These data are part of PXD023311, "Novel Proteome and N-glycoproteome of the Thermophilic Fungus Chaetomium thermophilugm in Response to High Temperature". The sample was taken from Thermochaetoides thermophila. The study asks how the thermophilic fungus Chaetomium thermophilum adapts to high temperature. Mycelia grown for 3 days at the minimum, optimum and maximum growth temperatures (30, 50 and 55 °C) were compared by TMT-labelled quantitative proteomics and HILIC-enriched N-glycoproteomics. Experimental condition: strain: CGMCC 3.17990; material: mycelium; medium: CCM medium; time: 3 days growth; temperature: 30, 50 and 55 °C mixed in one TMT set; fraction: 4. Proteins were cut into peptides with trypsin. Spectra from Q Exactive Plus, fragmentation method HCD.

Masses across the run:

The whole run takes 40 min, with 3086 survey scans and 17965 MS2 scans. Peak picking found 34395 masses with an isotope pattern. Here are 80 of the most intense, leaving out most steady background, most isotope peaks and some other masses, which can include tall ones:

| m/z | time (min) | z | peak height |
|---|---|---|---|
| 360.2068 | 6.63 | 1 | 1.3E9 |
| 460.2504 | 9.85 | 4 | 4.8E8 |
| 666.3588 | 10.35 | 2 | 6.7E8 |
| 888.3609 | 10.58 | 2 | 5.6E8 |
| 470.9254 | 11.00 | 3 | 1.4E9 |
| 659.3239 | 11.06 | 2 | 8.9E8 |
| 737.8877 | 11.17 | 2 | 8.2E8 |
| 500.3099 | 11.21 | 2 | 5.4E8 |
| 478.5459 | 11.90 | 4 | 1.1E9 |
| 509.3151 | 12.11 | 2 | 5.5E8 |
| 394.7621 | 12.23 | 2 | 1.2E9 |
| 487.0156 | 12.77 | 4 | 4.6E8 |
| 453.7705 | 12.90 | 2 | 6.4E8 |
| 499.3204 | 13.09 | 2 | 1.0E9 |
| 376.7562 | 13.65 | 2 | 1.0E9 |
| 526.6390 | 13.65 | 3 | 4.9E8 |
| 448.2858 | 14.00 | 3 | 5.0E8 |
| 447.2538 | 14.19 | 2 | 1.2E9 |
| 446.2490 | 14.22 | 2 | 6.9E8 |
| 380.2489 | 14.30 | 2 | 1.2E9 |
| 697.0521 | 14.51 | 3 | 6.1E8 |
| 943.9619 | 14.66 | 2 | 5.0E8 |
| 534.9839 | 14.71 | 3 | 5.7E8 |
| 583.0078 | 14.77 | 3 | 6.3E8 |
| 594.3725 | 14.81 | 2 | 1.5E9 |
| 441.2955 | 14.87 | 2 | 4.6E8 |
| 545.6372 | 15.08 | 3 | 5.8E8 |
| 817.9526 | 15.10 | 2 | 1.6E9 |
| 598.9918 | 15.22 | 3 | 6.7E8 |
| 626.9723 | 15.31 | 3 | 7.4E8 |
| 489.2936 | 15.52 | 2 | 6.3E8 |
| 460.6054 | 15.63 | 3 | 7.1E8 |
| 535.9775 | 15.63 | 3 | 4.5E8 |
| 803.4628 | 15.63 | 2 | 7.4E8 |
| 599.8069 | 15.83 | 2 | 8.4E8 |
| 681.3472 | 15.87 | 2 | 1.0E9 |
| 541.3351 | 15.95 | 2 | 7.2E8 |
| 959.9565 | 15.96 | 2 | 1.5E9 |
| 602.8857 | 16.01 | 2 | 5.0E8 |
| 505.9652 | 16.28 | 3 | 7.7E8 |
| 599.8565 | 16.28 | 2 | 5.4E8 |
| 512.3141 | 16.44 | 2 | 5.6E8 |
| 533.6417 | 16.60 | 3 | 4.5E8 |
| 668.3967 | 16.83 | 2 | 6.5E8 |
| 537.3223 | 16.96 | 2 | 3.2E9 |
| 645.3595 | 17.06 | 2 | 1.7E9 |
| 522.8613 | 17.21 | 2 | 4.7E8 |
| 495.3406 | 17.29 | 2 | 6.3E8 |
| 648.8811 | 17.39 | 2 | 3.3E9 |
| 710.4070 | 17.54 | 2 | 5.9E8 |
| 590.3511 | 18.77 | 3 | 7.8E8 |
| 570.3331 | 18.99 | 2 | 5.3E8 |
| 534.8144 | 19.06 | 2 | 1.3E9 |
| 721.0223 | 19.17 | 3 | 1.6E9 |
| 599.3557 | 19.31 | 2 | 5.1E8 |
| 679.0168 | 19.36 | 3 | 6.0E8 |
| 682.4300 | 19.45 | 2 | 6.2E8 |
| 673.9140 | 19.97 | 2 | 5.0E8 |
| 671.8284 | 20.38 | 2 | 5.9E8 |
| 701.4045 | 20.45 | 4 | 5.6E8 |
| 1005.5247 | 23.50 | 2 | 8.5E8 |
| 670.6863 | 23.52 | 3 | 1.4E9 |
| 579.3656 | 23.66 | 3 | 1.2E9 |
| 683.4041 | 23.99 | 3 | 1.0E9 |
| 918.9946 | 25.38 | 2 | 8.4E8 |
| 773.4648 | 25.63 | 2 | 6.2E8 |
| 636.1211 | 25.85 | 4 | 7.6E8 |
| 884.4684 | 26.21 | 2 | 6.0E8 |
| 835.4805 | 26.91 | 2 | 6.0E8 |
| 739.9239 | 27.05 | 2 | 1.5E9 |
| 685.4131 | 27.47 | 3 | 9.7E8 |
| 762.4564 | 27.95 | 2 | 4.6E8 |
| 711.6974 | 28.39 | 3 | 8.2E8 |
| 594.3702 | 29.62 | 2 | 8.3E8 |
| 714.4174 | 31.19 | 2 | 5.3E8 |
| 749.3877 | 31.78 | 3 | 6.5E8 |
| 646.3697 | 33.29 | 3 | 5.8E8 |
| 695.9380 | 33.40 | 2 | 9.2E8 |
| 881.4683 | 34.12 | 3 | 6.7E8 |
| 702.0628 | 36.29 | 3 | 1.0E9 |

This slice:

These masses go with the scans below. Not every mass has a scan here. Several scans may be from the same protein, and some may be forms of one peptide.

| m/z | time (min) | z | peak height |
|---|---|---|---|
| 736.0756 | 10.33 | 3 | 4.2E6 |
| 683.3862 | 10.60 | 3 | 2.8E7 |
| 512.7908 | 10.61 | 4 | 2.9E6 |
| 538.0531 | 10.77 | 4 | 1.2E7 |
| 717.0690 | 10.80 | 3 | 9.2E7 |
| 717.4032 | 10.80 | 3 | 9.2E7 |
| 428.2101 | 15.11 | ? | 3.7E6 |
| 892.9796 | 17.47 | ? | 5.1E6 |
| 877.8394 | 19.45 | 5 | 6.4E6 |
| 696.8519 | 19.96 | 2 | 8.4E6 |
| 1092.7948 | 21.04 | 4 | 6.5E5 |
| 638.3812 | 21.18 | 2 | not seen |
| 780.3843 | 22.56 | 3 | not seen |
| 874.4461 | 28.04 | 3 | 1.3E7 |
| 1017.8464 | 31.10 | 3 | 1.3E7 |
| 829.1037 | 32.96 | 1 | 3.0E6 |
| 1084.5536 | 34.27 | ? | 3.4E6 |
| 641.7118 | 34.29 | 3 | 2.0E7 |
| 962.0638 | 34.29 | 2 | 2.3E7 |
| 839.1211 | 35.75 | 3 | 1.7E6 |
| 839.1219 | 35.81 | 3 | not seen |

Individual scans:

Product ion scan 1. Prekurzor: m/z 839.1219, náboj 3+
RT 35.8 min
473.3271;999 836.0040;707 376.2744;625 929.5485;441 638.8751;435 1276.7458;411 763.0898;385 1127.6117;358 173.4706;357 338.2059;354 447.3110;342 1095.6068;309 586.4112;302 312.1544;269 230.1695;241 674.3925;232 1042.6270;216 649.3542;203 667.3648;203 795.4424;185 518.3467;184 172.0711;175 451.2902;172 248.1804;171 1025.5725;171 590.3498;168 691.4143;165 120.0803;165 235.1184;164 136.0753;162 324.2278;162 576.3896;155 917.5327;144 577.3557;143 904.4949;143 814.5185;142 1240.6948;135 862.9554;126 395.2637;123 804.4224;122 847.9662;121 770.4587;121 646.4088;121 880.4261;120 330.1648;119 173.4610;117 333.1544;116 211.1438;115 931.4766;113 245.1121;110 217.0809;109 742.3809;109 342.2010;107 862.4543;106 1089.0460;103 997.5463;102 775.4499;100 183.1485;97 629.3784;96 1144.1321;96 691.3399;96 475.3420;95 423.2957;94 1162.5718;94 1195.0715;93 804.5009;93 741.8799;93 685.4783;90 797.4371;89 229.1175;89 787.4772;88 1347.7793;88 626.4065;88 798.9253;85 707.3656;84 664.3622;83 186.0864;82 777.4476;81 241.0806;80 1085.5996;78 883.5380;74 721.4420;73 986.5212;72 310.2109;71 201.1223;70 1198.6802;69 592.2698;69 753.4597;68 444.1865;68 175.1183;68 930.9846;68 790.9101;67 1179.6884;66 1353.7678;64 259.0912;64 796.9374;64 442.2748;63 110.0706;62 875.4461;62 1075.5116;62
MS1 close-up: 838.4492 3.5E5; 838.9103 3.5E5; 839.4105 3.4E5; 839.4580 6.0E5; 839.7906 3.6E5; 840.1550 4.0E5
Best candidate: [TMT6plex]-VSPLGSLEDILEEEEQAAK[TMT6plex]
How sure: 99%
Runners-up: n/a
Source protein: Pre-mRNA-splicing factor 38 (CTHT_0013190, G0S1D3, Chaetomium thermophilum)
Assignments: tag ion = 230.1695, y1 = 376.2744, y2 = 447.3110, y3 = 518.3467, b4 = 626.4065, y4-NH3 = 629.3784, y4 = 646.4088, b6 = 770.4587, y5 = 775.4499, b7 = 883.5380, y6 = 904.4949, b9 = 1127.6117, y8 = 1162.5718, b10 = 1240.6948, b11 = 1353.7678

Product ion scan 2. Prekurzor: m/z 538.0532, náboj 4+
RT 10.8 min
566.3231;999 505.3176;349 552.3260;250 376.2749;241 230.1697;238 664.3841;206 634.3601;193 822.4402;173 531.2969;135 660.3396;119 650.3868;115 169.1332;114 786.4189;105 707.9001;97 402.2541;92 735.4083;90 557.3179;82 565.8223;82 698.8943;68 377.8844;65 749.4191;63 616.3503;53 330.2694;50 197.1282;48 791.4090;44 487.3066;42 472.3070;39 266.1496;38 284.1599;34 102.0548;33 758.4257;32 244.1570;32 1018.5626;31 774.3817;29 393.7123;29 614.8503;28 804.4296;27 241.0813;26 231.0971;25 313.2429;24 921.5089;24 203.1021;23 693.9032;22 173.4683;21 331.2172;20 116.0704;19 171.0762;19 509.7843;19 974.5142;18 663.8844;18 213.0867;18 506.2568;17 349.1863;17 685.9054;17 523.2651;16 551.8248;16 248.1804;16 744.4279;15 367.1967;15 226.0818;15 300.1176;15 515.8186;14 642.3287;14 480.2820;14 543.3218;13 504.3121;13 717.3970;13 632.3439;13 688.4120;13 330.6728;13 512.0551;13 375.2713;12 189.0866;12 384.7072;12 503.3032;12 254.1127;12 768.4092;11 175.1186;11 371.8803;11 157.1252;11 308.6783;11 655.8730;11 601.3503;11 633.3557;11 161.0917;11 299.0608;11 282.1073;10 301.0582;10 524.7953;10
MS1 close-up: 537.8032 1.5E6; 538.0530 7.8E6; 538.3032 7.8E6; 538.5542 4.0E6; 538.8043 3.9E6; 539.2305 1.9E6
Best candidate: [TMT6plex]-TAEENK[TMT6plex]PVSTEEK[TMT6plex]
How sure: 99%
Runners-up: n/a
Source protein: peptidylprolyl isomerase (CTHT_0046150, G0S9J9, Chaetomium thermophilum)
Assignments: imm E = 102.0548, internal-ST-CO = 161.0917, internal-PV-CO = 169.1332, internal-ST-H2O = 171.0762, internal-ST = 189.0866, internal-PV = 197.1282, internal-TE-CO = 203.1021, internal-TE-H2O = 213.0867, tag ion = 230.1697, internal-TE = 231.0971, y2-H2O²⁺ = 244.1570, internal-PVS-H2O = 266.1496, internal-PVS = 284.1599, y3-H2O²⁺ = 308.6783, b1 = 331.2172, y1 = 376.2749, b2 = 402.2541, internal-NK[TMT6plex] = 472.3070, y2-H2O = 487.3066, a3 = 503.3032, y2 = 505.3176, y7²⁺ = 509.7843, b3 = 531.2969, b6-H2O²⁺ = 557.3179, b6²⁺ = 566.3231, internal-ENK[TMT6plex] = 601.3503, b7²⁺ = 614.8503, y3-H2O = 616.3503, a4 = 632.3439, y3 = 634.3601, b4-H2O = 642.3287, b8-NH3²⁺ = 655.8730, b4 = 660.3396, b8²⁺ = 664.3841, y8²⁺ = 688.4120, b9-H2O²⁺ = 698.8943, b9²⁺ = 707.9001, y4-H2O = 717.3970, y4 = 735.4083, b10-H2O²⁺ = 749.4191, b10²⁺ = 758.4257, b5 = 774.3817, y5-H2O = 804.4296, y5 = 822.4402, y6 = 921.5089, y7 = 1018.5626

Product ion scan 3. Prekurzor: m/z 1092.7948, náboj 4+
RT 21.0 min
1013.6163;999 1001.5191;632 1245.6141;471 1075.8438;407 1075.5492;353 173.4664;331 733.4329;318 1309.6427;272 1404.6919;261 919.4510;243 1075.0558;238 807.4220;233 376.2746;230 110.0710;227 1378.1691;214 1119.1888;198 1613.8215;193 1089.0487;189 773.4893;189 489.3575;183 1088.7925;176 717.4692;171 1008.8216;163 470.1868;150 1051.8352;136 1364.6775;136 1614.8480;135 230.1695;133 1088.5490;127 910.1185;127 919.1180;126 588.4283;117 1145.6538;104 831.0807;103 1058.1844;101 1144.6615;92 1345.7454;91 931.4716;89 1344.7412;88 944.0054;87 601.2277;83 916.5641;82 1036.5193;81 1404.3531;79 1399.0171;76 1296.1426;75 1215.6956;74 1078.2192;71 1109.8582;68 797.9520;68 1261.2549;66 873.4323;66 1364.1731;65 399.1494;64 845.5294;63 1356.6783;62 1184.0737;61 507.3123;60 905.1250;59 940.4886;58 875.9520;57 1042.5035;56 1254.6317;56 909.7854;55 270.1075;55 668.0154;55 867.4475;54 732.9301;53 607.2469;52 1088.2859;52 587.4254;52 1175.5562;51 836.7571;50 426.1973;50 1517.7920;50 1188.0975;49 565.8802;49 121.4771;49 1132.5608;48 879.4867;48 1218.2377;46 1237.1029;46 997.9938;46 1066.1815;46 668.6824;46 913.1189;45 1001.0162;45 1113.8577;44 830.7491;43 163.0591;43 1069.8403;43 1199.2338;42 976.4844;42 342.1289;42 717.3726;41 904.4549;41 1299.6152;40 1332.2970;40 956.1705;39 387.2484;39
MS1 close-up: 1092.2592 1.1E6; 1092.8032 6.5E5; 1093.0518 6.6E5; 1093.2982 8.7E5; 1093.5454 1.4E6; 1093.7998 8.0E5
Best candidate: [TMT6plex]-K[TMT6plex]ADK[TMT6plex]YGDEYEDFPEDQHPGDEAMPAQEVLK[TMT6plex]
How sure: 99%
Runners-up: n/a
Source protein: peptidylprolyl isomerase (CTHT_0046150, G0S9J9, Chaetomium thermophilum)
Assignments: imm H = 110.0710, tag ion = 230.1695, internal-PGD = 270.1075, internal-PED = 342.1289, y1 = 376.2746, b3²⁺ = 387.2484, internal-PGDE = 399.1494, internal-PAQE = 426.1973, internal-PEDQ = 470.1868, y2 = 489.3575, y7²⁺ = 507.3123, b4²⁺ = 565.8802, b1 = 587.4254, y3 = 588.4283, internal-PGDEAM = 601.2277, internal-PEDQH = 607.2469, b11³⁺ = 668.0154, y4 = 717.4692, b7²⁺ = 733.4329, b3 = 773.4893, b8²⁺ = 797.9520, y13²⁺ = 807.4220, b15³⁺ = 830.7491, b15³⁺ iso1 = 831.0807, y5 = 845.5294, b16³⁺ = 873.4323, y14²⁺ = 875.9520, b9²⁺ = 879.4867, y6 = 916.5641, b17³⁺ = 919.1180, b17³⁺ iso1 = 919.4510, y15-NH3²⁺ = 931.4716, b10²⁺ = 944.0054, b11²⁺ = 1001.5191, b20³⁺ = 1008.8216, y7 = 1013.6163, b21³⁺ = 1051.8352, b12²⁺ = 1075.0558, b12²⁺ iso1 = 1075.5492, parent-H2O⁴⁺ = 1088.2859, parent-NH3⁴⁺ = 1088.5490, parent-NH3⁴⁺ iso1 = 1088.7925, parent-NH3⁴⁺ iso2 = 1089.0487, b23³⁺ = 1119.1888, y8 = 1144.6615, y19-NH3²⁺ = 1175.5562, y19²⁺ = 1184.0737, b14²⁺ = 1188.0975, y27³⁺ = 1199.2338, y9 = 1215.6956, b15-NH3²⁺ = 1237.1029, b15²⁺ = 1245.6141, y29³⁺ = 1261.2549, b16²⁺ = 1309.6427, y10 = 1344.7412, y10 iso1 = 1345.7454, b17²⁺ = 1378.1691

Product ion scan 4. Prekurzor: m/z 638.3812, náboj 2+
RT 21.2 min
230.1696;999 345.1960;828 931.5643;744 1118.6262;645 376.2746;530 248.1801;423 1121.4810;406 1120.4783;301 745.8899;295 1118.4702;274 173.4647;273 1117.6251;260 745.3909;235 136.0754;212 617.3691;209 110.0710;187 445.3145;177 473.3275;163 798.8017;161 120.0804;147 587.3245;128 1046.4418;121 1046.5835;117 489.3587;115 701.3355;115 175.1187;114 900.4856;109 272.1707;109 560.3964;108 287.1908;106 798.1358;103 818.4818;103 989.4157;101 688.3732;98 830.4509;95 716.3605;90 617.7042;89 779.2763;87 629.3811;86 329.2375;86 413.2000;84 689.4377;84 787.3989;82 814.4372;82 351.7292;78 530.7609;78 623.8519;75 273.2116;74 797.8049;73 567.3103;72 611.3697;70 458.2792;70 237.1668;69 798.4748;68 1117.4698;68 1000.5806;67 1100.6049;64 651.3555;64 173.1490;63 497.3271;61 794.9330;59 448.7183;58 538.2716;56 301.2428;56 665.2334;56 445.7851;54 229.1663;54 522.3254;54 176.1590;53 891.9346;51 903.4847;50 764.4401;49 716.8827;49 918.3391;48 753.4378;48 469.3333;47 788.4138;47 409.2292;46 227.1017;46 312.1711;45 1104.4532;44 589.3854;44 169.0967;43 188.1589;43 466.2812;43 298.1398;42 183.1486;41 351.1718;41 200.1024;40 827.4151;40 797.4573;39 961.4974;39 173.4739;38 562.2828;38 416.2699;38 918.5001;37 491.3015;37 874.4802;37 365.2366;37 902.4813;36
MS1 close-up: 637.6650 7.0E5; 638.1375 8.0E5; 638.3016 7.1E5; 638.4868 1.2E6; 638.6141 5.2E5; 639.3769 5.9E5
Best candidate: [TMT6plex]-N[Deamidated]LEEAIK[TMT6plex]
How sure: 99%
Runners-up: n/a
Source protein: peptidylprolyl isomerase (CTHT_0046150, G0S9J9, Chaetomium thermophilum)
Assignments: tag ion = 230.1696, b1 = 345.1960, y1 = 376.2746, b2 = 458.2792, y6²⁺ = 466.2812, y2 = 489.3587, y3 = 560.3964, b3 = 587.3245, parent-H2O²⁺ = 629.3811, a4 = 688.3732, y4 = 689.4377, b4 = 716.3605, b5 = 787.3989, y5 = 818.4818, b6 = 900.4856, y6 = 931.5643

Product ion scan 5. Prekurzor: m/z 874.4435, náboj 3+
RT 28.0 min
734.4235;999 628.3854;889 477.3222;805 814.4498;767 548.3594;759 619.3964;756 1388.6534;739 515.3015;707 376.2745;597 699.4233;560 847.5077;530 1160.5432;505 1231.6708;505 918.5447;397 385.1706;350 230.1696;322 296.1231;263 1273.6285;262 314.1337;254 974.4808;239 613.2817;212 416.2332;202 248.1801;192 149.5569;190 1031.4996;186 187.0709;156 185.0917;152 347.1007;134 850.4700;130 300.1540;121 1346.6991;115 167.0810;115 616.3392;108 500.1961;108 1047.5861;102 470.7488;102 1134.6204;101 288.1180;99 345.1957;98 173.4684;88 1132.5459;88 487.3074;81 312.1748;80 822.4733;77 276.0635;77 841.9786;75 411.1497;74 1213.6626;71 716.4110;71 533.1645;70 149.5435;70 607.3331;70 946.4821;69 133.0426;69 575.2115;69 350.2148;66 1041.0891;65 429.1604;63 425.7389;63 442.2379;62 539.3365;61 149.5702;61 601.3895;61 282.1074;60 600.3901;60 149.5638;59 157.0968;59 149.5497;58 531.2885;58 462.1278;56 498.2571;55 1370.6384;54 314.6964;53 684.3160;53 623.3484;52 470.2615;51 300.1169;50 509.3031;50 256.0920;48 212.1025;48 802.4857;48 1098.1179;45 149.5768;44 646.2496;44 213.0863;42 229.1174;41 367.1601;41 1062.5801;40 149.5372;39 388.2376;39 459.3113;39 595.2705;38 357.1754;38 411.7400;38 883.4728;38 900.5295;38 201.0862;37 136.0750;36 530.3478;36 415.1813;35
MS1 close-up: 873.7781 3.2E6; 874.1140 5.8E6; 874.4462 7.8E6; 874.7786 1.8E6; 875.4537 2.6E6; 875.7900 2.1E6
Best candidate: [TMT6plex]-DAVIADC[Carbamidomethyl]GELDPSEALDAATK[TMT6plex] selected as M+2
How sure: 99%
Runners-up: n/a
Source protein: peptidylprolyl isomerase (CTHT_0046150, G0S9J9, Chaetomium thermophilum)
Assignments: imm C(cam) = 133.0426, internal-PS-CO = 157.0968, internal-PS-H2O = 167.0810, internal-PS = 185.0917, internal-AD = 187.0709, internal-EA = 201.0862, internal-DP = 213.0863, internal-LD = 229.1174, tag ion = 230.1696, internal-DC[Carbamidomethyl] = 276.0635, internal-DPS-H2O = 282.1074, internal-SEA = 288.1180, internal-PSE-H2O = 296.1231, internal-DPS = 300.1169, internal-IAD = 300.1540, internal-PSE = 314.1337, b1 = 345.1957, internal-ADC[Carbamidomethyl] = 347.1007, y1 = 376.2745, internal-PSEA = 385.1706, a2 = 388.2376, internal-GELD = 415.1813, b2 = 416.2332, internal-DPSE = 429.1604, y2-H2O = 459.3113, internal-DC[Carbamidomethyl]GE = 462.1278, y2 = 477.3222, a3 = 487.3074, internal-PSEAL = 498.2571, b3 = 515.3015, y3-H2O = 530.3478, y3 = 548.3594, a4 = 600.3901, y4-H2O = 601.3895, y10-H2O²⁺ = 607.3331, internal-PSEALD = 613.2817, y10²⁺ = 616.3392, y4 = 619.3964, b4 = 628.3854, b5 = 699.4233, y5-H2O = 716.4110, y5 = 734.4235, b6 = 814.4498, y6 = 847.5077, y7-H2O = 900.5295, y7 = 918.5447, a7 = 946.4821, b7 = 974.4808, b8 = 1031.4996, y8 = 1047.5861, a9 = 1132.5459, y9 = 1134.6204, b9 = 1160.5432, y10-H2O = 1213.6626, y10 = 1231.6708, b10 = 1273.6285, y11 = 1346.6991, b11-H2O = 1370.6384, b11 = 1388.6534

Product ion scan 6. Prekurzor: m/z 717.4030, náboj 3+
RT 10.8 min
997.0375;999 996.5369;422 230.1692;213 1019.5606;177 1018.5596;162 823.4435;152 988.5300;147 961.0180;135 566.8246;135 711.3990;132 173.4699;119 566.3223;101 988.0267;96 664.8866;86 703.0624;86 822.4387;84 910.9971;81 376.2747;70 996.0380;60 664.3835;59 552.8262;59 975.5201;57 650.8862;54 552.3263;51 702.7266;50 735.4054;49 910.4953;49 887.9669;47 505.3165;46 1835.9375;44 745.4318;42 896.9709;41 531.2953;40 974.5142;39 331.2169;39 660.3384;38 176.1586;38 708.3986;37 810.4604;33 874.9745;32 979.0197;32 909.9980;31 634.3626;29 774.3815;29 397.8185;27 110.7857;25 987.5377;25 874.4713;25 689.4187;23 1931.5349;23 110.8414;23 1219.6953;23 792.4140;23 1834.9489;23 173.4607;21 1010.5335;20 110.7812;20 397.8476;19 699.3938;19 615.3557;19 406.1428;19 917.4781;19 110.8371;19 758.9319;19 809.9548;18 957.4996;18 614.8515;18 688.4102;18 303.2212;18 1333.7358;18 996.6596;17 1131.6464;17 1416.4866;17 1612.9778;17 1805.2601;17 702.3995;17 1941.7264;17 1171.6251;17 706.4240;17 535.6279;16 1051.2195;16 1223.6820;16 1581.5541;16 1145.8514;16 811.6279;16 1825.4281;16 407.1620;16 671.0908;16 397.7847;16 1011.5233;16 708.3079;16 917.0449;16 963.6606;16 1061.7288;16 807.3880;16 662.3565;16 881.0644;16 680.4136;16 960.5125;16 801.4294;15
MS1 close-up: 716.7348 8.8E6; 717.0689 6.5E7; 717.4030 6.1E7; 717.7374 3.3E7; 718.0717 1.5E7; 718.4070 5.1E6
Best candidate: [TMT6plex]-TAEENK[TMT6plex]PVSTEEK[TMT6plex] selected as M+1
How sure: 99%
Runners-up: n/a
Source protein: peptidylprolyl isomerase (CTHT_0046150, G0S9J9, Chaetomium thermophilum)
Assignments: tag ion = 230.1692, a1 = 303.2212, b1 = 331.2169, y1 = 376.2747, y2 = 505.3165, b3 = 531.2953, b6²⁺ = 566.3223, b6²⁺ iso1 = 566.8246, b7²⁺ = 614.8515, b7²⁺ iso1 = 615.3557, y3 = 634.3626, b4 = 660.3384, b8²⁺ = 664.3835, b8²⁺ iso1 = 664.8866, y8²⁺ = 688.4102, parent-NH3³⁺ = 711.3990, y4 = 735.4054, y9²⁺ = 745.4318, b5 = 774.3815, y10²⁺ = 809.9548, y10²⁺ iso1 = 810.4604, y5 = 822.4387, y5 iso1 = 823.4435, y11²⁺ = 874.4713, y11²⁺ iso1 = 874.9745, y12²⁺ = 909.9980, y12²⁺ iso1 = 910.4953, y12²⁺ iso2 = 910.9971, y7 = 1018.5596, y7 iso1 = 1019.5606, b6 = 1131.6464

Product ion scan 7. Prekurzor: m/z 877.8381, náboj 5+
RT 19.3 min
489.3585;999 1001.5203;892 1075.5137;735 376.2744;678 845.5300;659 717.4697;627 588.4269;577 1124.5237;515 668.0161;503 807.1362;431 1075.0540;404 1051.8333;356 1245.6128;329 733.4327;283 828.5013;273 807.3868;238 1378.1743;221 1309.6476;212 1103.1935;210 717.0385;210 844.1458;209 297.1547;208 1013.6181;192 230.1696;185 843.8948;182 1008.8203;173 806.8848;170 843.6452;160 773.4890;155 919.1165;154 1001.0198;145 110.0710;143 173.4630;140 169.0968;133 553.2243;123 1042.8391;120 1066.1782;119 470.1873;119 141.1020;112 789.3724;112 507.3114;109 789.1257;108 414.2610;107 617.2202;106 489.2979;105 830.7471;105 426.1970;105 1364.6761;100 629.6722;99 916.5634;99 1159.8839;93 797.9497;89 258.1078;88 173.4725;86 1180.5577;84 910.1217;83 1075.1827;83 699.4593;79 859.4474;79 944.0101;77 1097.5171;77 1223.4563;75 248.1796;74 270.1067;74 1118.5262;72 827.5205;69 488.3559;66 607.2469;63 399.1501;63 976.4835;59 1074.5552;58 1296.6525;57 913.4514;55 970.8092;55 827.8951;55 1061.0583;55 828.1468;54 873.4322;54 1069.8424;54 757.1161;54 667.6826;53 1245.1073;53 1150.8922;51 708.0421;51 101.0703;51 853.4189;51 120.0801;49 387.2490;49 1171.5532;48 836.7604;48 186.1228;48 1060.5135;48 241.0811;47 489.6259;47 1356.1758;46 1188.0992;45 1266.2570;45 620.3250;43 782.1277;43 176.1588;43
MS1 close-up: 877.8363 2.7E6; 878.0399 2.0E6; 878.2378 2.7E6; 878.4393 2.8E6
Best candidate: [TMT6plex]-K[TMT6plex]ADK[TMT6plex]YGDEYEDFPEDQHPGDEAM[Oxidation]PAQEVLK[TMT6plex] selected as M+1
How sure: 95%
Runners-up: n/a
Source protein: peptidylprolyl isomerase (CTHT_0046150, G0S9J9, Chaetomium thermophilum)
Assignments: imm Q = 101.0703, imm H = 110.0710, imm F = 120.0801, internal-PA-CO = 141.1020, internal-PA = 169.0968, tag ion = 230.1696, internal-QE = 258.1078, internal-PGD = 270.1067, internal-PAQ = 297.1547, y1 = 376.2744, b3²⁺ = 387.2490, internal-PGDE = 399.1501, y5-H2O²⁺ = 414.2610, internal-PAQE = 426.1970, internal-PEDQ = 470.1873, y2 = 489.3585, y7²⁺ = 507.3114, y3 = 588.4269, internal-PEDQH = 607.2469, internal-PGDEAM[Oxidation] = 617.2202, b10³⁺ = 629.6722, b11³⁺ = 668.0161, y4-H2O = 699.4593, b12³⁺ = 717.0385, y4 = 717.4697, b7²⁺ = 733.4327, b3 = 773.4890, b8²⁺ = 797.9497, y5-H2O = 827.5205, y5-NH3 = 828.5013, b15³⁺ = 830.7471, y5 = 845.5300, b16³⁺ = 873.4322, y6 = 916.5634, b17³⁺ = 919.1165, b10²⁺ = 944.0101, b11²⁺ = 1001.5203, b20³⁺ = 1008.8203, y7 = 1013.6181, b21³⁺ = 1051.8333, b12²⁺ = 1075.0540, b22³⁺ = 1075.5137, b23³⁺ = 1124.5237, b25³⁺ = 1180.5577, b14²⁺ = 1188.0992, b15²⁺ = 1245.6128, b27³⁺ = 1266.2570, b16²⁺ = 1309.6476, b17²⁺ = 1378.1743

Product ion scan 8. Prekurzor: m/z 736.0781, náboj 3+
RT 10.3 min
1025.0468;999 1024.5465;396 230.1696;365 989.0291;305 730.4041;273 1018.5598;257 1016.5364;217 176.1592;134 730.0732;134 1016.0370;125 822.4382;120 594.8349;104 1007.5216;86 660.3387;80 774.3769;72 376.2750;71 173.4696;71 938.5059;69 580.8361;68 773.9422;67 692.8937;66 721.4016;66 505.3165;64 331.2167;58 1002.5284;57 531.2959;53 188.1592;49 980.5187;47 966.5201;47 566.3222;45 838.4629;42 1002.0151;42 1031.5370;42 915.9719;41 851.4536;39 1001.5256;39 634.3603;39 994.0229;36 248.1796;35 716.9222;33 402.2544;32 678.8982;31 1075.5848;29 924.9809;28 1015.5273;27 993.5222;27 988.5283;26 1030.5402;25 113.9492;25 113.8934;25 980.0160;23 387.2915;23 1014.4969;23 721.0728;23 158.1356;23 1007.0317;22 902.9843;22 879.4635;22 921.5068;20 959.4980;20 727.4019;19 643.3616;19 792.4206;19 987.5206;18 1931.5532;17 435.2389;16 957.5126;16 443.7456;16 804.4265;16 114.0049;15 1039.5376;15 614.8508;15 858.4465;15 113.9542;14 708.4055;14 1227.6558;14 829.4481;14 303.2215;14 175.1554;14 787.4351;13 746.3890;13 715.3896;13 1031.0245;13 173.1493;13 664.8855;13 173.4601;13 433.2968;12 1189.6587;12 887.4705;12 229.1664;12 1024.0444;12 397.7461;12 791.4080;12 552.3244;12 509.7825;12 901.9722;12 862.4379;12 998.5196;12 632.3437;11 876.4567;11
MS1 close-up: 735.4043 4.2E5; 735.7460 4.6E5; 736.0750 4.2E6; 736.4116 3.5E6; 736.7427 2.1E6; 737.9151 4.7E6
Best candidate: unknown

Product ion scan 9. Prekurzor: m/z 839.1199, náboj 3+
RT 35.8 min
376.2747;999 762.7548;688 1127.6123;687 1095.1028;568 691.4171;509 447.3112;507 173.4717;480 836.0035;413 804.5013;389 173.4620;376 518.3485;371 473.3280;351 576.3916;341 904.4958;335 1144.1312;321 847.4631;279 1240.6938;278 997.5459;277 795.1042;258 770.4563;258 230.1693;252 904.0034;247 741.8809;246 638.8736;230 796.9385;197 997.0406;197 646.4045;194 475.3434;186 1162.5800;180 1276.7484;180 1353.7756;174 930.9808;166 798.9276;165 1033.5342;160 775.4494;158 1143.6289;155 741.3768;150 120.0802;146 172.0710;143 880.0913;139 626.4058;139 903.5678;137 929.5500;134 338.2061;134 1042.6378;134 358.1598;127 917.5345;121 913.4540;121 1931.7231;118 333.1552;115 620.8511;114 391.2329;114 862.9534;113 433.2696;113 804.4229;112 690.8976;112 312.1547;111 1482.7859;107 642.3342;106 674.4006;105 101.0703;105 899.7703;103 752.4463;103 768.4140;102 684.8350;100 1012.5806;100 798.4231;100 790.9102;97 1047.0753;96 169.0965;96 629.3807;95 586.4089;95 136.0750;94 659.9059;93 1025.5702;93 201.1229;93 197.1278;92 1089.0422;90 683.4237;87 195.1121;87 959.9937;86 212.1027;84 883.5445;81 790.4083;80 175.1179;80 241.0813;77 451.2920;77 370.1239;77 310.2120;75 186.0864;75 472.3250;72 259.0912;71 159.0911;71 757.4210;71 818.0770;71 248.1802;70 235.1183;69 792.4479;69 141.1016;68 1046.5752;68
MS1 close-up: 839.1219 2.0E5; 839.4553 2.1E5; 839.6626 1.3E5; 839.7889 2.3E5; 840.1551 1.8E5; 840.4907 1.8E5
Same precursor as scan 1 and at about the same time. Recurring here: scan 1's b11, y1, y2, y3, y4, y5, y6 and y8.
Best candidate: [TMT6plex]-VSPLGSLEDILEEEEQAAK[TMT6plex]
How sure: 99%
Runners-up: n/a
Source protein: Pre-mRNA-splicing factor 38 (CTHT_0013190, G0S1D3, Chaetomium thermophilum)
Assignments: imm Q = 101.0703, tag ion = 230.1693, internal-LED = 358.1598, y1 = 376.2747, y2 = 447.3112, y3 = 518.3485, b4 = 626.4058, y4-NH3 = 629.3807, y4 = 646.4045, b5 = 683.4237, b6-H2O = 752.4463, b6 = 770.4563, y5 = 775.4494, b7 = 883.5445, y6 = 904.4958, b8 = 1012.5806, y7 = 1033.5342, b9 = 1127.6123, y8 = 1162.5800, b10 = 1240.6938, b11 = 1353.7756

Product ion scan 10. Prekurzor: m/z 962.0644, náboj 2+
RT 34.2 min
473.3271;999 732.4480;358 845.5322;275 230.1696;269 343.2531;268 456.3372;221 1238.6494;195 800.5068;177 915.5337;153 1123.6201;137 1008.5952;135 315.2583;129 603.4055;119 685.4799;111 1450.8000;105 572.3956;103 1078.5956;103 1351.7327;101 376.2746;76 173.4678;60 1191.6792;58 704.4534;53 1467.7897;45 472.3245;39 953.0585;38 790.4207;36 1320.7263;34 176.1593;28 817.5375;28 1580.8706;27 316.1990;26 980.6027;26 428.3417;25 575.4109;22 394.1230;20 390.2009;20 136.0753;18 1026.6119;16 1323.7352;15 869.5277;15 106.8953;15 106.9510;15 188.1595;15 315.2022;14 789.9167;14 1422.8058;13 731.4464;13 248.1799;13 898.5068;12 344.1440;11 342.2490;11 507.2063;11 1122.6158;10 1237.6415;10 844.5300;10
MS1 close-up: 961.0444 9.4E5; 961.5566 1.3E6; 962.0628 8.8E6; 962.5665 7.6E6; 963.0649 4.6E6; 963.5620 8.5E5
Best candidate: [TMT6plex]-IIFELYN[Deamidated]DIVPK[TMT6plex]
How sure: 99%
Runners-up: n/a
Source protein: peptidylprolyl isomerase (CTHT_0046150, G0S9J9, Chaetomium thermophilum)
Assignments: imm Y = 136.0753, tag ion = 230.1696, a1 = 315.2583, b1 = 343.2531, internal-N[Deamidated]DI = 344.1440, y1 = 376.2746, internal-IFE = 390.2009, internal-YN[Deamidated]D = 394.1230, a2 = 428.3417, b2 = 456.3372, y2 = 473.3271, internal-LYN[Deamidated]D = 507.2063, y3 = 572.3956, a3 = 575.4109, b3 = 603.4055, y4 = 685.4799, a4 = 704.4534, b4 = 732.4480, y5 = 800.5068, a5 = 817.5375, b5 = 845.5322, y6-NH3 = 898.5068, y6 = 915.5337, parent-H2O²⁺ = 953.0585, a6 = 980.6027, b6 = 1008.5952, y7 = 1078.5956, b7 = 1123.6201, y8 = 1191.6792, b8 = 1238.6494, y9 = 1320.7263, a9 = 1323.7352, b9 = 1351.7327, a10 = 1422.8058, b10 = 1450.8000, y10 = 1467.7897, y11 = 1580.8706

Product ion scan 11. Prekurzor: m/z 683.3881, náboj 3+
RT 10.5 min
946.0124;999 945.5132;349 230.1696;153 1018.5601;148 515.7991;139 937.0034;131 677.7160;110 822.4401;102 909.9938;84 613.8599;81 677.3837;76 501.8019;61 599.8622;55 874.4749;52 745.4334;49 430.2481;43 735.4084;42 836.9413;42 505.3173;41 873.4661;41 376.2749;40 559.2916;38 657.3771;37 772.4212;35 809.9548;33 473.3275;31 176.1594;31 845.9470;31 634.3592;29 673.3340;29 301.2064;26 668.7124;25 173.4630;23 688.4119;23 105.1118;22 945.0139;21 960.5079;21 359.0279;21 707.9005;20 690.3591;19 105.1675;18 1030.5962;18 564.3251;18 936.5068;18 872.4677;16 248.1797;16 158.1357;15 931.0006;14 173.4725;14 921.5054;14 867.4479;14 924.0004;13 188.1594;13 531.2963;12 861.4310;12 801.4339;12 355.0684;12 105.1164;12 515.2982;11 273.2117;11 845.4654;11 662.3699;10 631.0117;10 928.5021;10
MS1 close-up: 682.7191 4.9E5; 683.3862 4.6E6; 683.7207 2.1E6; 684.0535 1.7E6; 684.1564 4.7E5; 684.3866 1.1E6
Relative to scan 2, this peptide measures about 101.04 Da lighter. The peaks in common include that scan's y1, y2, y3, y4, y5, y6, y7 and y8²⁺. Moved by the same mass, divided by the ion's charge: that scan's b2 to 301.2064 (b1 here), b3 to 430.2481 (b2 here), b4 to 559.2916 (b3 here), b5 to 673.3340 (b4 here), b6²⁺ to 515.7991 (b5²⁺ here).
Best candidate: [TMT6plex]-AEENK[TMT6plex]PVSTEEK[TMT6plex]
How sure: 99%
Runners-up: n/a
Source protein: peptidylprolyl isomerase (CTHT_0046150, G0S9J9, Chaetomium thermophilum)
Assignments: tag ion = 230.1696, a1 = 273.2117, b1 = 301.2064, y1 = 376.2749, b2 = 430.2481, y2 = 505.3173, b5²⁺ = 515.7991, a3 = 531.2963, b3 = 559.2916, b6²⁺ = 564.3251, b7²⁺ = 613.8599, y3 = 634.3592, b8²⁺ = 657.3771, b4 = 673.3340, parent-H2O³⁺ = 677.3837, parent-NH3³⁺ = 677.7160, y8²⁺ = 688.4119, b9²⁺ = 707.9005, y4 = 735.4084, y9²⁺ = 745.4334, b10²⁺ = 772.4212, y10-NH3²⁺ = 801.4339, y10²⁺ = 809.9548, y5 = 822.4401, b11²⁺ = 836.9413, y11²⁺ = 874.4749, y6 = 921.5054, y7 = 1018.5601, b5 = 1030.5962

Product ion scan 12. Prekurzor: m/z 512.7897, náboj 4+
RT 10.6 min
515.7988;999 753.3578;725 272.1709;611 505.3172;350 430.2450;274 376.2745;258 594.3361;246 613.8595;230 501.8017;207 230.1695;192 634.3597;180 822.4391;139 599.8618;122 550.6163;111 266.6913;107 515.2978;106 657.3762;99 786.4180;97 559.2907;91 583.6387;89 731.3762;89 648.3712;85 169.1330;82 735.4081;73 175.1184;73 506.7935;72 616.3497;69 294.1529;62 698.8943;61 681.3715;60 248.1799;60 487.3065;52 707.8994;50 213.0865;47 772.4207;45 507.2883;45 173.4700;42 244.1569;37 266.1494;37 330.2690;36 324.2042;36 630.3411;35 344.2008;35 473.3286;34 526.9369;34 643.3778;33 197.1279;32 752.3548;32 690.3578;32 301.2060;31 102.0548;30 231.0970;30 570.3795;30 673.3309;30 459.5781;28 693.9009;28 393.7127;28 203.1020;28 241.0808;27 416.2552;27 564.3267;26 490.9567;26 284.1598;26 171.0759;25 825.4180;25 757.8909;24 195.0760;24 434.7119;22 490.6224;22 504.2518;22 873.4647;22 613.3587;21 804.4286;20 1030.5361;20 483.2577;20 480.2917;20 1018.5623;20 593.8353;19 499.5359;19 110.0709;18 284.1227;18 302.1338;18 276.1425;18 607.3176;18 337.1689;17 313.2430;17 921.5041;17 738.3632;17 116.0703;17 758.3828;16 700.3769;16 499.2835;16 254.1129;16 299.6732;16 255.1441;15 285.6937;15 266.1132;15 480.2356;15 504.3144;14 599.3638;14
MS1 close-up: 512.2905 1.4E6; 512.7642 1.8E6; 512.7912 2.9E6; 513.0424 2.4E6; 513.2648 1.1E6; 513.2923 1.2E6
The same neutral mass as scan 11, in a different charge state and at about the same time. The peaks in common include scan 11's b10²⁺, y1, y2, y3, y4, y5, y6 and y7.
Best candidate: [TMT6plex]-AEENK[TMT6plex]PVSTEEK[TMT6plex]
How sure: 99%
Runners-up: n/a
Source protein: peptidylprolyl isomerase (CTHT_0046150, G0S9J9, Chaetomium thermophilum)
Assignments: imm E = 102.0548, internal-PV-CO = 169.1330, internal-PV = 197.1279, internal-TE-CO = 203.1020, internal-TE-H2O = 213.0865, tag ion = 230.1695, internal-TE = 231.0970, y2-H2O²⁺ = 244.1569, internal-PVS-H2O = 266.1494, internal-PVS = 284.1598, b1 = 301.2060, y1 = 376.2745, b2 = 430.2450, y2-H2O = 487.3065, y2 = 505.3172, b5-H2O²⁺ = 506.7935, b5-NH3²⁺ = 507.2883, b5²⁺ = 515.7988, b3 = 559.2907, b6²⁺ = 564.3267, b7²⁺ = 613.8595, y3-H2O = 616.3497, y3 = 634.3597, b8-H2O²⁺ = 648.3712, b8²⁺ = 657.3762, b4 = 673.3309, b9-H2O²⁺ = 698.8943, b9²⁺ = 707.8994, y4 = 735.4081, b10²⁺ = 772.4207, y5-H2O = 804.4286, y5 = 822.4391, y6 = 921.5041, y7 = 1018.5623

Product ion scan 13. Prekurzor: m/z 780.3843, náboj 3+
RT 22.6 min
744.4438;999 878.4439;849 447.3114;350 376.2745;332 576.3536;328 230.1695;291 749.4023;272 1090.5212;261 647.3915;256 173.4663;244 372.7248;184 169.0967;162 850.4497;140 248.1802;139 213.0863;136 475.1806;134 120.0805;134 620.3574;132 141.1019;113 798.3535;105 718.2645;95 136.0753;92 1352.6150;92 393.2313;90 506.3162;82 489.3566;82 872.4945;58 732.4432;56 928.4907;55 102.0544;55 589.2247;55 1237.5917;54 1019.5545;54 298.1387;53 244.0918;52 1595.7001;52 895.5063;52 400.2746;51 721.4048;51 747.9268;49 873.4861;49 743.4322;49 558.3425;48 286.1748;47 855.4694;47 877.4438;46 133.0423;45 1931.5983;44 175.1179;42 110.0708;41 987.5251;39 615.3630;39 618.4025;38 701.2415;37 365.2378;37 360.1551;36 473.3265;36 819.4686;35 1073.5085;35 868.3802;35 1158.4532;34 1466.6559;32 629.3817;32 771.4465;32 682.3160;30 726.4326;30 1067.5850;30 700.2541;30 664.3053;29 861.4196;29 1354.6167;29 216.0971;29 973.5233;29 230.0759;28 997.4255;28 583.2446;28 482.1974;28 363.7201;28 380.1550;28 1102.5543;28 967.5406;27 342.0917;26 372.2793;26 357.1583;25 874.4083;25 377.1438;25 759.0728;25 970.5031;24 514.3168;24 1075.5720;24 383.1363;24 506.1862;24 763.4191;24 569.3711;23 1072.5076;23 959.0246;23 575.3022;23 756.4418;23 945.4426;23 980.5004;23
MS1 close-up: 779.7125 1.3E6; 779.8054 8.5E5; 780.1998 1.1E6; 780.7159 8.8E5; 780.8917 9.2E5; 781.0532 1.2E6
Best candidate: [TMT6plex]-YLNEEPDFDNEPAEAK[TMT6plex]
How sure: 99%
Runners-up: n/a
Source protein: peptidylprolyl isomerase (CTHT_0046150, G0S9J9, Chaetomium thermophilum)
Assignments: imm E = 102.0544, imm F = 120.0805, imm Y = 136.0753, internal-PA-CO = 141.1019, internal-PA = 169.0967, internal-PD = 213.0863, internal-NE-CO = 216.0971, internal-DN = 230.0759, tag ion = 230.1695, internal-NE = 244.0918, internal-EPA = 298.1387, internal-PDF = 360.1551, y5-H2O²⁺ = 363.7201, a1 = 365.2378, y5²⁺ = 372.7248, y1 = 376.2745, internal-FDN = 377.1438, b1 = 393.2313, y2 = 447.3114, internal-PDFD = 475.1806, internal-FDNE = 506.1862, b2 = 506.3162, y3-H2O = 558.3425, y3 = 576.3536, internal-PDFDN = 589.2247, b3 = 620.3574, y4-H2O = 629.3817, y4 = 647.3915, internal-PDFDNE = 718.2645, a4 = 721.4048, y5-H2O = 726.4326, y5 = 744.4438, b4 = 749.4023, a5 = 850.4497, y6-H2O = 855.4694, b5-NH3 = 861.4196, y6 = 873.4861, b5 = 878.4439, y7-NH3 = 970.5031, y7 = 987.5251, b7-H2O = 1072.5076, b7 = 1090.5212, y8 = 1102.5543, b8 = 1237.5917, b9 = 1352.6150, b10 = 1466.6559, b11 = 1595.7001

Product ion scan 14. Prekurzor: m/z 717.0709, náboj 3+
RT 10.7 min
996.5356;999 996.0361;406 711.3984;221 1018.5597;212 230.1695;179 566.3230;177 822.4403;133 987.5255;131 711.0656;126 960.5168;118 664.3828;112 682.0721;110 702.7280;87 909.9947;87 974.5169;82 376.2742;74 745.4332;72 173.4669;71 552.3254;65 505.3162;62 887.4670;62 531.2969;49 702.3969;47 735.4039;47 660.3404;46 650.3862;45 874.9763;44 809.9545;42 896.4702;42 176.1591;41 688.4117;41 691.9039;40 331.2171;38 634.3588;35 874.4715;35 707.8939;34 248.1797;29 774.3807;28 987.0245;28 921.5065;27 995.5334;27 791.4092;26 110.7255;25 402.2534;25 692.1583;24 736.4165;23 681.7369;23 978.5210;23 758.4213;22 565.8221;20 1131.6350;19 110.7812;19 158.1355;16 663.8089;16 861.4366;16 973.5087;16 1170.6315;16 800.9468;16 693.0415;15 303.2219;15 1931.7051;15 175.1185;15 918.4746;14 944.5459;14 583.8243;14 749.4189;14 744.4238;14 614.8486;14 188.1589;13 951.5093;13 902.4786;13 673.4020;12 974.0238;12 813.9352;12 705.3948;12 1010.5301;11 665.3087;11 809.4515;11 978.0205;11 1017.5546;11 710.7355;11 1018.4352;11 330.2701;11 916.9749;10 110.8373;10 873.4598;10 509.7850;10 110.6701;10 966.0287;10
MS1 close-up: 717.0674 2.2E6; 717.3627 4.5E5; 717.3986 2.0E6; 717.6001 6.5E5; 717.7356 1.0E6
The same neutral mass as scan 2, at another charge and at about the same time. Recurring here: that scan's y2, y3, y4, y5, y6, y7, y7²⁺ and y8²⁺.
Best candidate: [TMT6plex]-TAEENK[TMT6plex]PVSTEEK[TMT6plex]
How sure: 99%
Runners-up: n/a
Source protein: peptidylprolyl isomerase (CTHT_0046150, G0S9J9, Chaetomium thermophilum)
Assignments: tag ion = 230.1695, a1 = 303.2219, b1 = 331.2171, y1 = 376.2742, b2 = 402.2534, y2 = 505.3162, y7²⁺ = 509.7850, b3 = 531.2969, b6²⁺ = 566.3230, b7²⁺ = 614.8486, y3 = 634.3588, b4 = 660.3404, b8²⁺ = 664.3828, y8²⁺ = 688.4117, b9²⁺ = 707.8939, parent-H2O³⁺ = 711.0656, parent-NH3³⁺ = 711.3984, y4 = 735.4039, y9²⁺ = 745.4332, b10-H2O²⁺ = 749.4189, b10²⁺ = 758.4213, b5 = 774.3807, y10-H2O²⁺ = 800.9468, y10²⁺ = 809.9545, b11-H2O²⁺ = 813.9352, y5 = 822.4403, y11²⁺ = 874.4715, y11²⁺ iso1 = 874.9763, b12²⁺ = 887.4670, y12²⁺ = 909.9947, y6 = 921.5065, y7 = 1018.5597, b6 = 1131.6350

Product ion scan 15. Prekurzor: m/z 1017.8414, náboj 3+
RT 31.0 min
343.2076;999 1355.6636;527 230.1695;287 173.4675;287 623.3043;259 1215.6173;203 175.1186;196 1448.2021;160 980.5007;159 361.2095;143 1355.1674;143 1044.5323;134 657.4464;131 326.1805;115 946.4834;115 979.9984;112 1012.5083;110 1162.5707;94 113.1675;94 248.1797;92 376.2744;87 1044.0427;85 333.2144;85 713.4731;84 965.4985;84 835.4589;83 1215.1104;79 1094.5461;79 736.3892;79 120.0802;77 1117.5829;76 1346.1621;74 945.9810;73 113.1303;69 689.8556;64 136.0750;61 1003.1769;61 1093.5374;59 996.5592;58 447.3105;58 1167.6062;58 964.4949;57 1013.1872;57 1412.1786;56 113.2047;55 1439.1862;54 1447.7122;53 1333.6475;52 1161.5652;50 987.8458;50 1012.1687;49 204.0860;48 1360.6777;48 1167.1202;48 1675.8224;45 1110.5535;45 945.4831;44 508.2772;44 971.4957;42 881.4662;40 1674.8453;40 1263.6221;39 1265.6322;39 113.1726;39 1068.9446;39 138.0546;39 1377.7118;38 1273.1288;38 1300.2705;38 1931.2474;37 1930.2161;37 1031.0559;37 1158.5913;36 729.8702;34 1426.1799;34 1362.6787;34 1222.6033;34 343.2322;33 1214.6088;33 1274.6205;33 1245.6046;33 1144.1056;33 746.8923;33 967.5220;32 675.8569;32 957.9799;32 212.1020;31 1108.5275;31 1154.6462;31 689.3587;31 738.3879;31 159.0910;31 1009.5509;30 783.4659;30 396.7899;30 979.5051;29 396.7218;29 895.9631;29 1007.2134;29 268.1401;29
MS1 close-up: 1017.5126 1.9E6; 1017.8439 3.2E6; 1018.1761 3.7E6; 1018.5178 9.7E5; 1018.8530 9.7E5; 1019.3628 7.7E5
Best candidate: [TMT6plex]-MFDLVEEQRPN[Deamidated]SLTPVFVTC[Carbamidomethyl]DPAR
How sure: 35%
Runners-up: n/a
Source protein: Cytochrome c oxidase-like protein (CTHT_0014210, G0S1N2, Chaetomium thermophilum), if the peptide is right
Assignments: imm F = 120.0802, y1 = 175.1186, tag ion = 230.1695, y3-NH3 = 326.1805, a1 = 333.2144, y3 = 343.2076, b1 = 361.2095, b2 = 508.2772, b3 = 623.3043, b9²⁺ = 689.3587, b4 = 736.3892, b5 = 835.4589, b14²⁺ = 945.9810, b6-H2O = 946.4834, b6 = 964.4949, y17-NH3²⁺ = 971.4957, y17²⁺ = 979.9984, y17²⁺ iso1 = 980.5007, parent-NH3³⁺ = 1012.1687, parent-NH3³⁺ iso1 = 1012.5083, b16²⁺ = 1044.0427, y18²⁺ = 1044.5323, b7 = 1093.5374, b7 iso1 = 1094.5461, b17²⁺ = 1117.5829, b18-NH3²⁺ = 1158.5913, y10 = 1161.5652, b18²⁺ = 1167.1202, y21²⁺ = 1215.1104, y21²⁺ iso1 = 1215.6173, y11-NH3 = 1245.6046, y22-H2O²⁺ = 1263.6221, y23²⁺ = 1346.1621, b21²⁺ = 1355.1674, b9-NH3 = 1360.6777, b9 = 1377.7118, b23²⁺ = 1439.1862, y15 = 1674.8453

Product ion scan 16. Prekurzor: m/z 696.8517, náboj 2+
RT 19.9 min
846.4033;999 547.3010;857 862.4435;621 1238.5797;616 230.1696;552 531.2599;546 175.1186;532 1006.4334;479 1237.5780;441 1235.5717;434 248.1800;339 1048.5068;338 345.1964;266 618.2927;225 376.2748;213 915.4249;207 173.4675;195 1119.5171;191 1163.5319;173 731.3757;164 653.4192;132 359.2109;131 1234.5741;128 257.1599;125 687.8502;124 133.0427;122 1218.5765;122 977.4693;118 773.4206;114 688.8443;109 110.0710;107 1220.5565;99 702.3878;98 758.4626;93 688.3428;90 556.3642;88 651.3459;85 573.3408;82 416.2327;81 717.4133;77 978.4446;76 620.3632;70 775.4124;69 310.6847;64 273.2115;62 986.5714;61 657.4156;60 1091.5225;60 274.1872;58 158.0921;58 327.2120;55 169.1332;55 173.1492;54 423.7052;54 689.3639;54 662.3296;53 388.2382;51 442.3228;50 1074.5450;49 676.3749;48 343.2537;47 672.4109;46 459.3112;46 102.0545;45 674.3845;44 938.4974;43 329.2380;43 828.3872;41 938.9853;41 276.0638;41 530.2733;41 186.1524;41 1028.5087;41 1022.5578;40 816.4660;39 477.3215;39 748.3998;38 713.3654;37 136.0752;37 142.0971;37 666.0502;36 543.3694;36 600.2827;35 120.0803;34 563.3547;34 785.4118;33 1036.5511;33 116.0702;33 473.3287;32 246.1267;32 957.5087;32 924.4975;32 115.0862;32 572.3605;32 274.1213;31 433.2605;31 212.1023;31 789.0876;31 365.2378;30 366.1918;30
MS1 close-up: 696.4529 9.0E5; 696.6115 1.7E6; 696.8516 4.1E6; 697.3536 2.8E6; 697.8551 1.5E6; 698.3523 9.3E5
Best candidate: [TMT6plex]-DADSLDC[Carbamidomethyl]IVR
How sure: 99%
Runners-up: n/a
Source protein: WD repeat-containing protein JIP5 (CTHT_0048010, G0SAW3, Chaetomium thermophilum)
Assignments: imm C(cam) = 133.0427, y1-NH3 = 158.0921, y1 = 175.1186, tag ion = 230.1696, internal-C[Carbamidomethyl]I-CO = 246.1267, y2-NH3 = 257.1599, internal-C[Carbamidomethyl]I = 274.1213, y2 = 274.1872, internal-DC[Carbamidomethyl] = 276.0638, b1 = 345.1964, a2 = 388.2382, b2 = 416.2327, y4-NH3 = 530.2733, b3 = 531.2599, y4 = 547.3010, b4-H2O = 600.2827, b4 = 618.2927, y5 = 662.3296, parent-H2O²⁺ = 687.8502, parent-NH3²⁺ = 688.3428, parent-NH3²⁺ iso1 = 688.8443, b5-H2O = 713.3654, b5 = 731.3757, y6 = 775.4124, b6-H2O = 828.3872, b6 = 846.4033, y7 = 862.4435, y8 = 977.4693, a7 = 978.4446, b7 = 1006.4334, y9 = 1048.5068, a8 = 1091.5225, b8 = 1119.5171, b9 = 1218.5765

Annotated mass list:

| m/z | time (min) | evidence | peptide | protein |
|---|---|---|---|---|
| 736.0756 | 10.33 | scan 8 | no label | - |
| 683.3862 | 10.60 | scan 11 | [TMT6plex]-AEENK[TMT6plex]PVSTEEK[TMT6plex] | peptidylprolyl isomerase (G0S9J9) |
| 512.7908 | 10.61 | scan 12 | [TMT6plex]-AEENK[TMT6plex]PVSTEEK[TMT6plex] | peptidylprolyl isomerase (G0S9J9) |
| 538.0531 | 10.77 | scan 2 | [TMT6plex]-TAEENK[TMT6plex]PVSTEEK[TMT6plex] | peptidylprolyl isomerase (G0S9J9) |
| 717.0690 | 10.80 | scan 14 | [TMT6plex]-TAEENK[TMT6plex]PVSTEEK[TMT6plex] | peptidylprolyl isomerase (G0S9J9) |
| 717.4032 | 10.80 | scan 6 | [TMT6plex]-TAEENK[TMT6plex]PVSTEEK[TMT6plex] selected as M+1 | peptidylprolyl isomerase (G0S9J9) |
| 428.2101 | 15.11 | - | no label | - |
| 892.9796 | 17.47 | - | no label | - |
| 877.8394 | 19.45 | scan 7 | [TMT6plex]-K[TMT6plex]ADK[TMT6plex]YGDEYEDFPEDQHPGDEAM[Oxidation]PAQEVLK[TMT6plex] selected as M+1 | peptidylprolyl isomerase (G0S9J9) |
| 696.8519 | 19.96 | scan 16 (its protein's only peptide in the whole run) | [TMT6plex]-DADSLDC[Carbamidomethyl]IVR | WD repeat-containing protein JIP5 (G0SAW3) (rests on one peptide) |
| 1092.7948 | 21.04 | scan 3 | [TMT6plex]-K[TMT6plex]ADK[TMT6plex]YGDEYEDFPEDQHPGDEAMPAQEVLK[TMT6plex] | peptidylprolyl isomerase (G0S9J9) |
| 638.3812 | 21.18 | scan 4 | [TMT6plex]-N[Deamidated]LEEAIK[TMT6plex] | peptidylprolyl isomerase (G0S9J9) |
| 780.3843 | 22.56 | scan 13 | [TMT6plex]-YLNEEPDFDNEPAEAK[TMT6plex] | peptidylprolyl isomerase (G0S9J9) |
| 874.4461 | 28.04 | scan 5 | [TMT6plex]-DAVIADC[Carbamidomethyl]GELDPSEALDAATK[TMT6plex] selected as M+2 | peptidylprolyl isomerase (G0S9J9) |
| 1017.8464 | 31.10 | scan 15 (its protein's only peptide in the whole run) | [TMT6plex]-MFDLVEEQRPN[Deamidated]SLTPVFVTC[Carbamidomethyl]DPAR (only a guess) | Cytochrome c oxidase-like protein (G0S1N2), if the peptide is right (rests on one peptide) |
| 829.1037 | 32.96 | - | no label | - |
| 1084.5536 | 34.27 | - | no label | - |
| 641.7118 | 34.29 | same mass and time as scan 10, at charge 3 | [TMT6plex]-IIFELYN[Deamidated]DIVPK[TMT6plex] | peptidylprolyl isomerase (G0S9J9) |
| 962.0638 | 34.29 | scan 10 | [TMT6plex]-IIFELYN[Deamidated]DIVPK[TMT6plex] | peptidylprolyl isomerase (G0S9J9) |
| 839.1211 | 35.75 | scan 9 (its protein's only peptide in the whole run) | [TMT6plex]-VSPLGSLEDILEEEEQAAK[TMT6plex] | Pre-mRNA-splicing factor 38 (G0S1D3) (rests on one peptide) |
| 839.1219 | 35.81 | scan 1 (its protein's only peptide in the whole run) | [TMT6plex]-VSPLGSLEDILEEEEQAAK[TMT6plex] | Pre-mRNA-splicing factor 38 (G0S1D3) (rests on one peptide) |

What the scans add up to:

- Scans 2, 3, 4, 5, 6, 7, 10, 11, 12, 13 and 14: 7 peptides of peptidylprolyl isomerase (CTHT_0046150, G0S9J9, Chaetomium thermophilum). These scans cover residues 2-14, 34-45, 176-226, 257-272 and 340-346 of its 382 residues.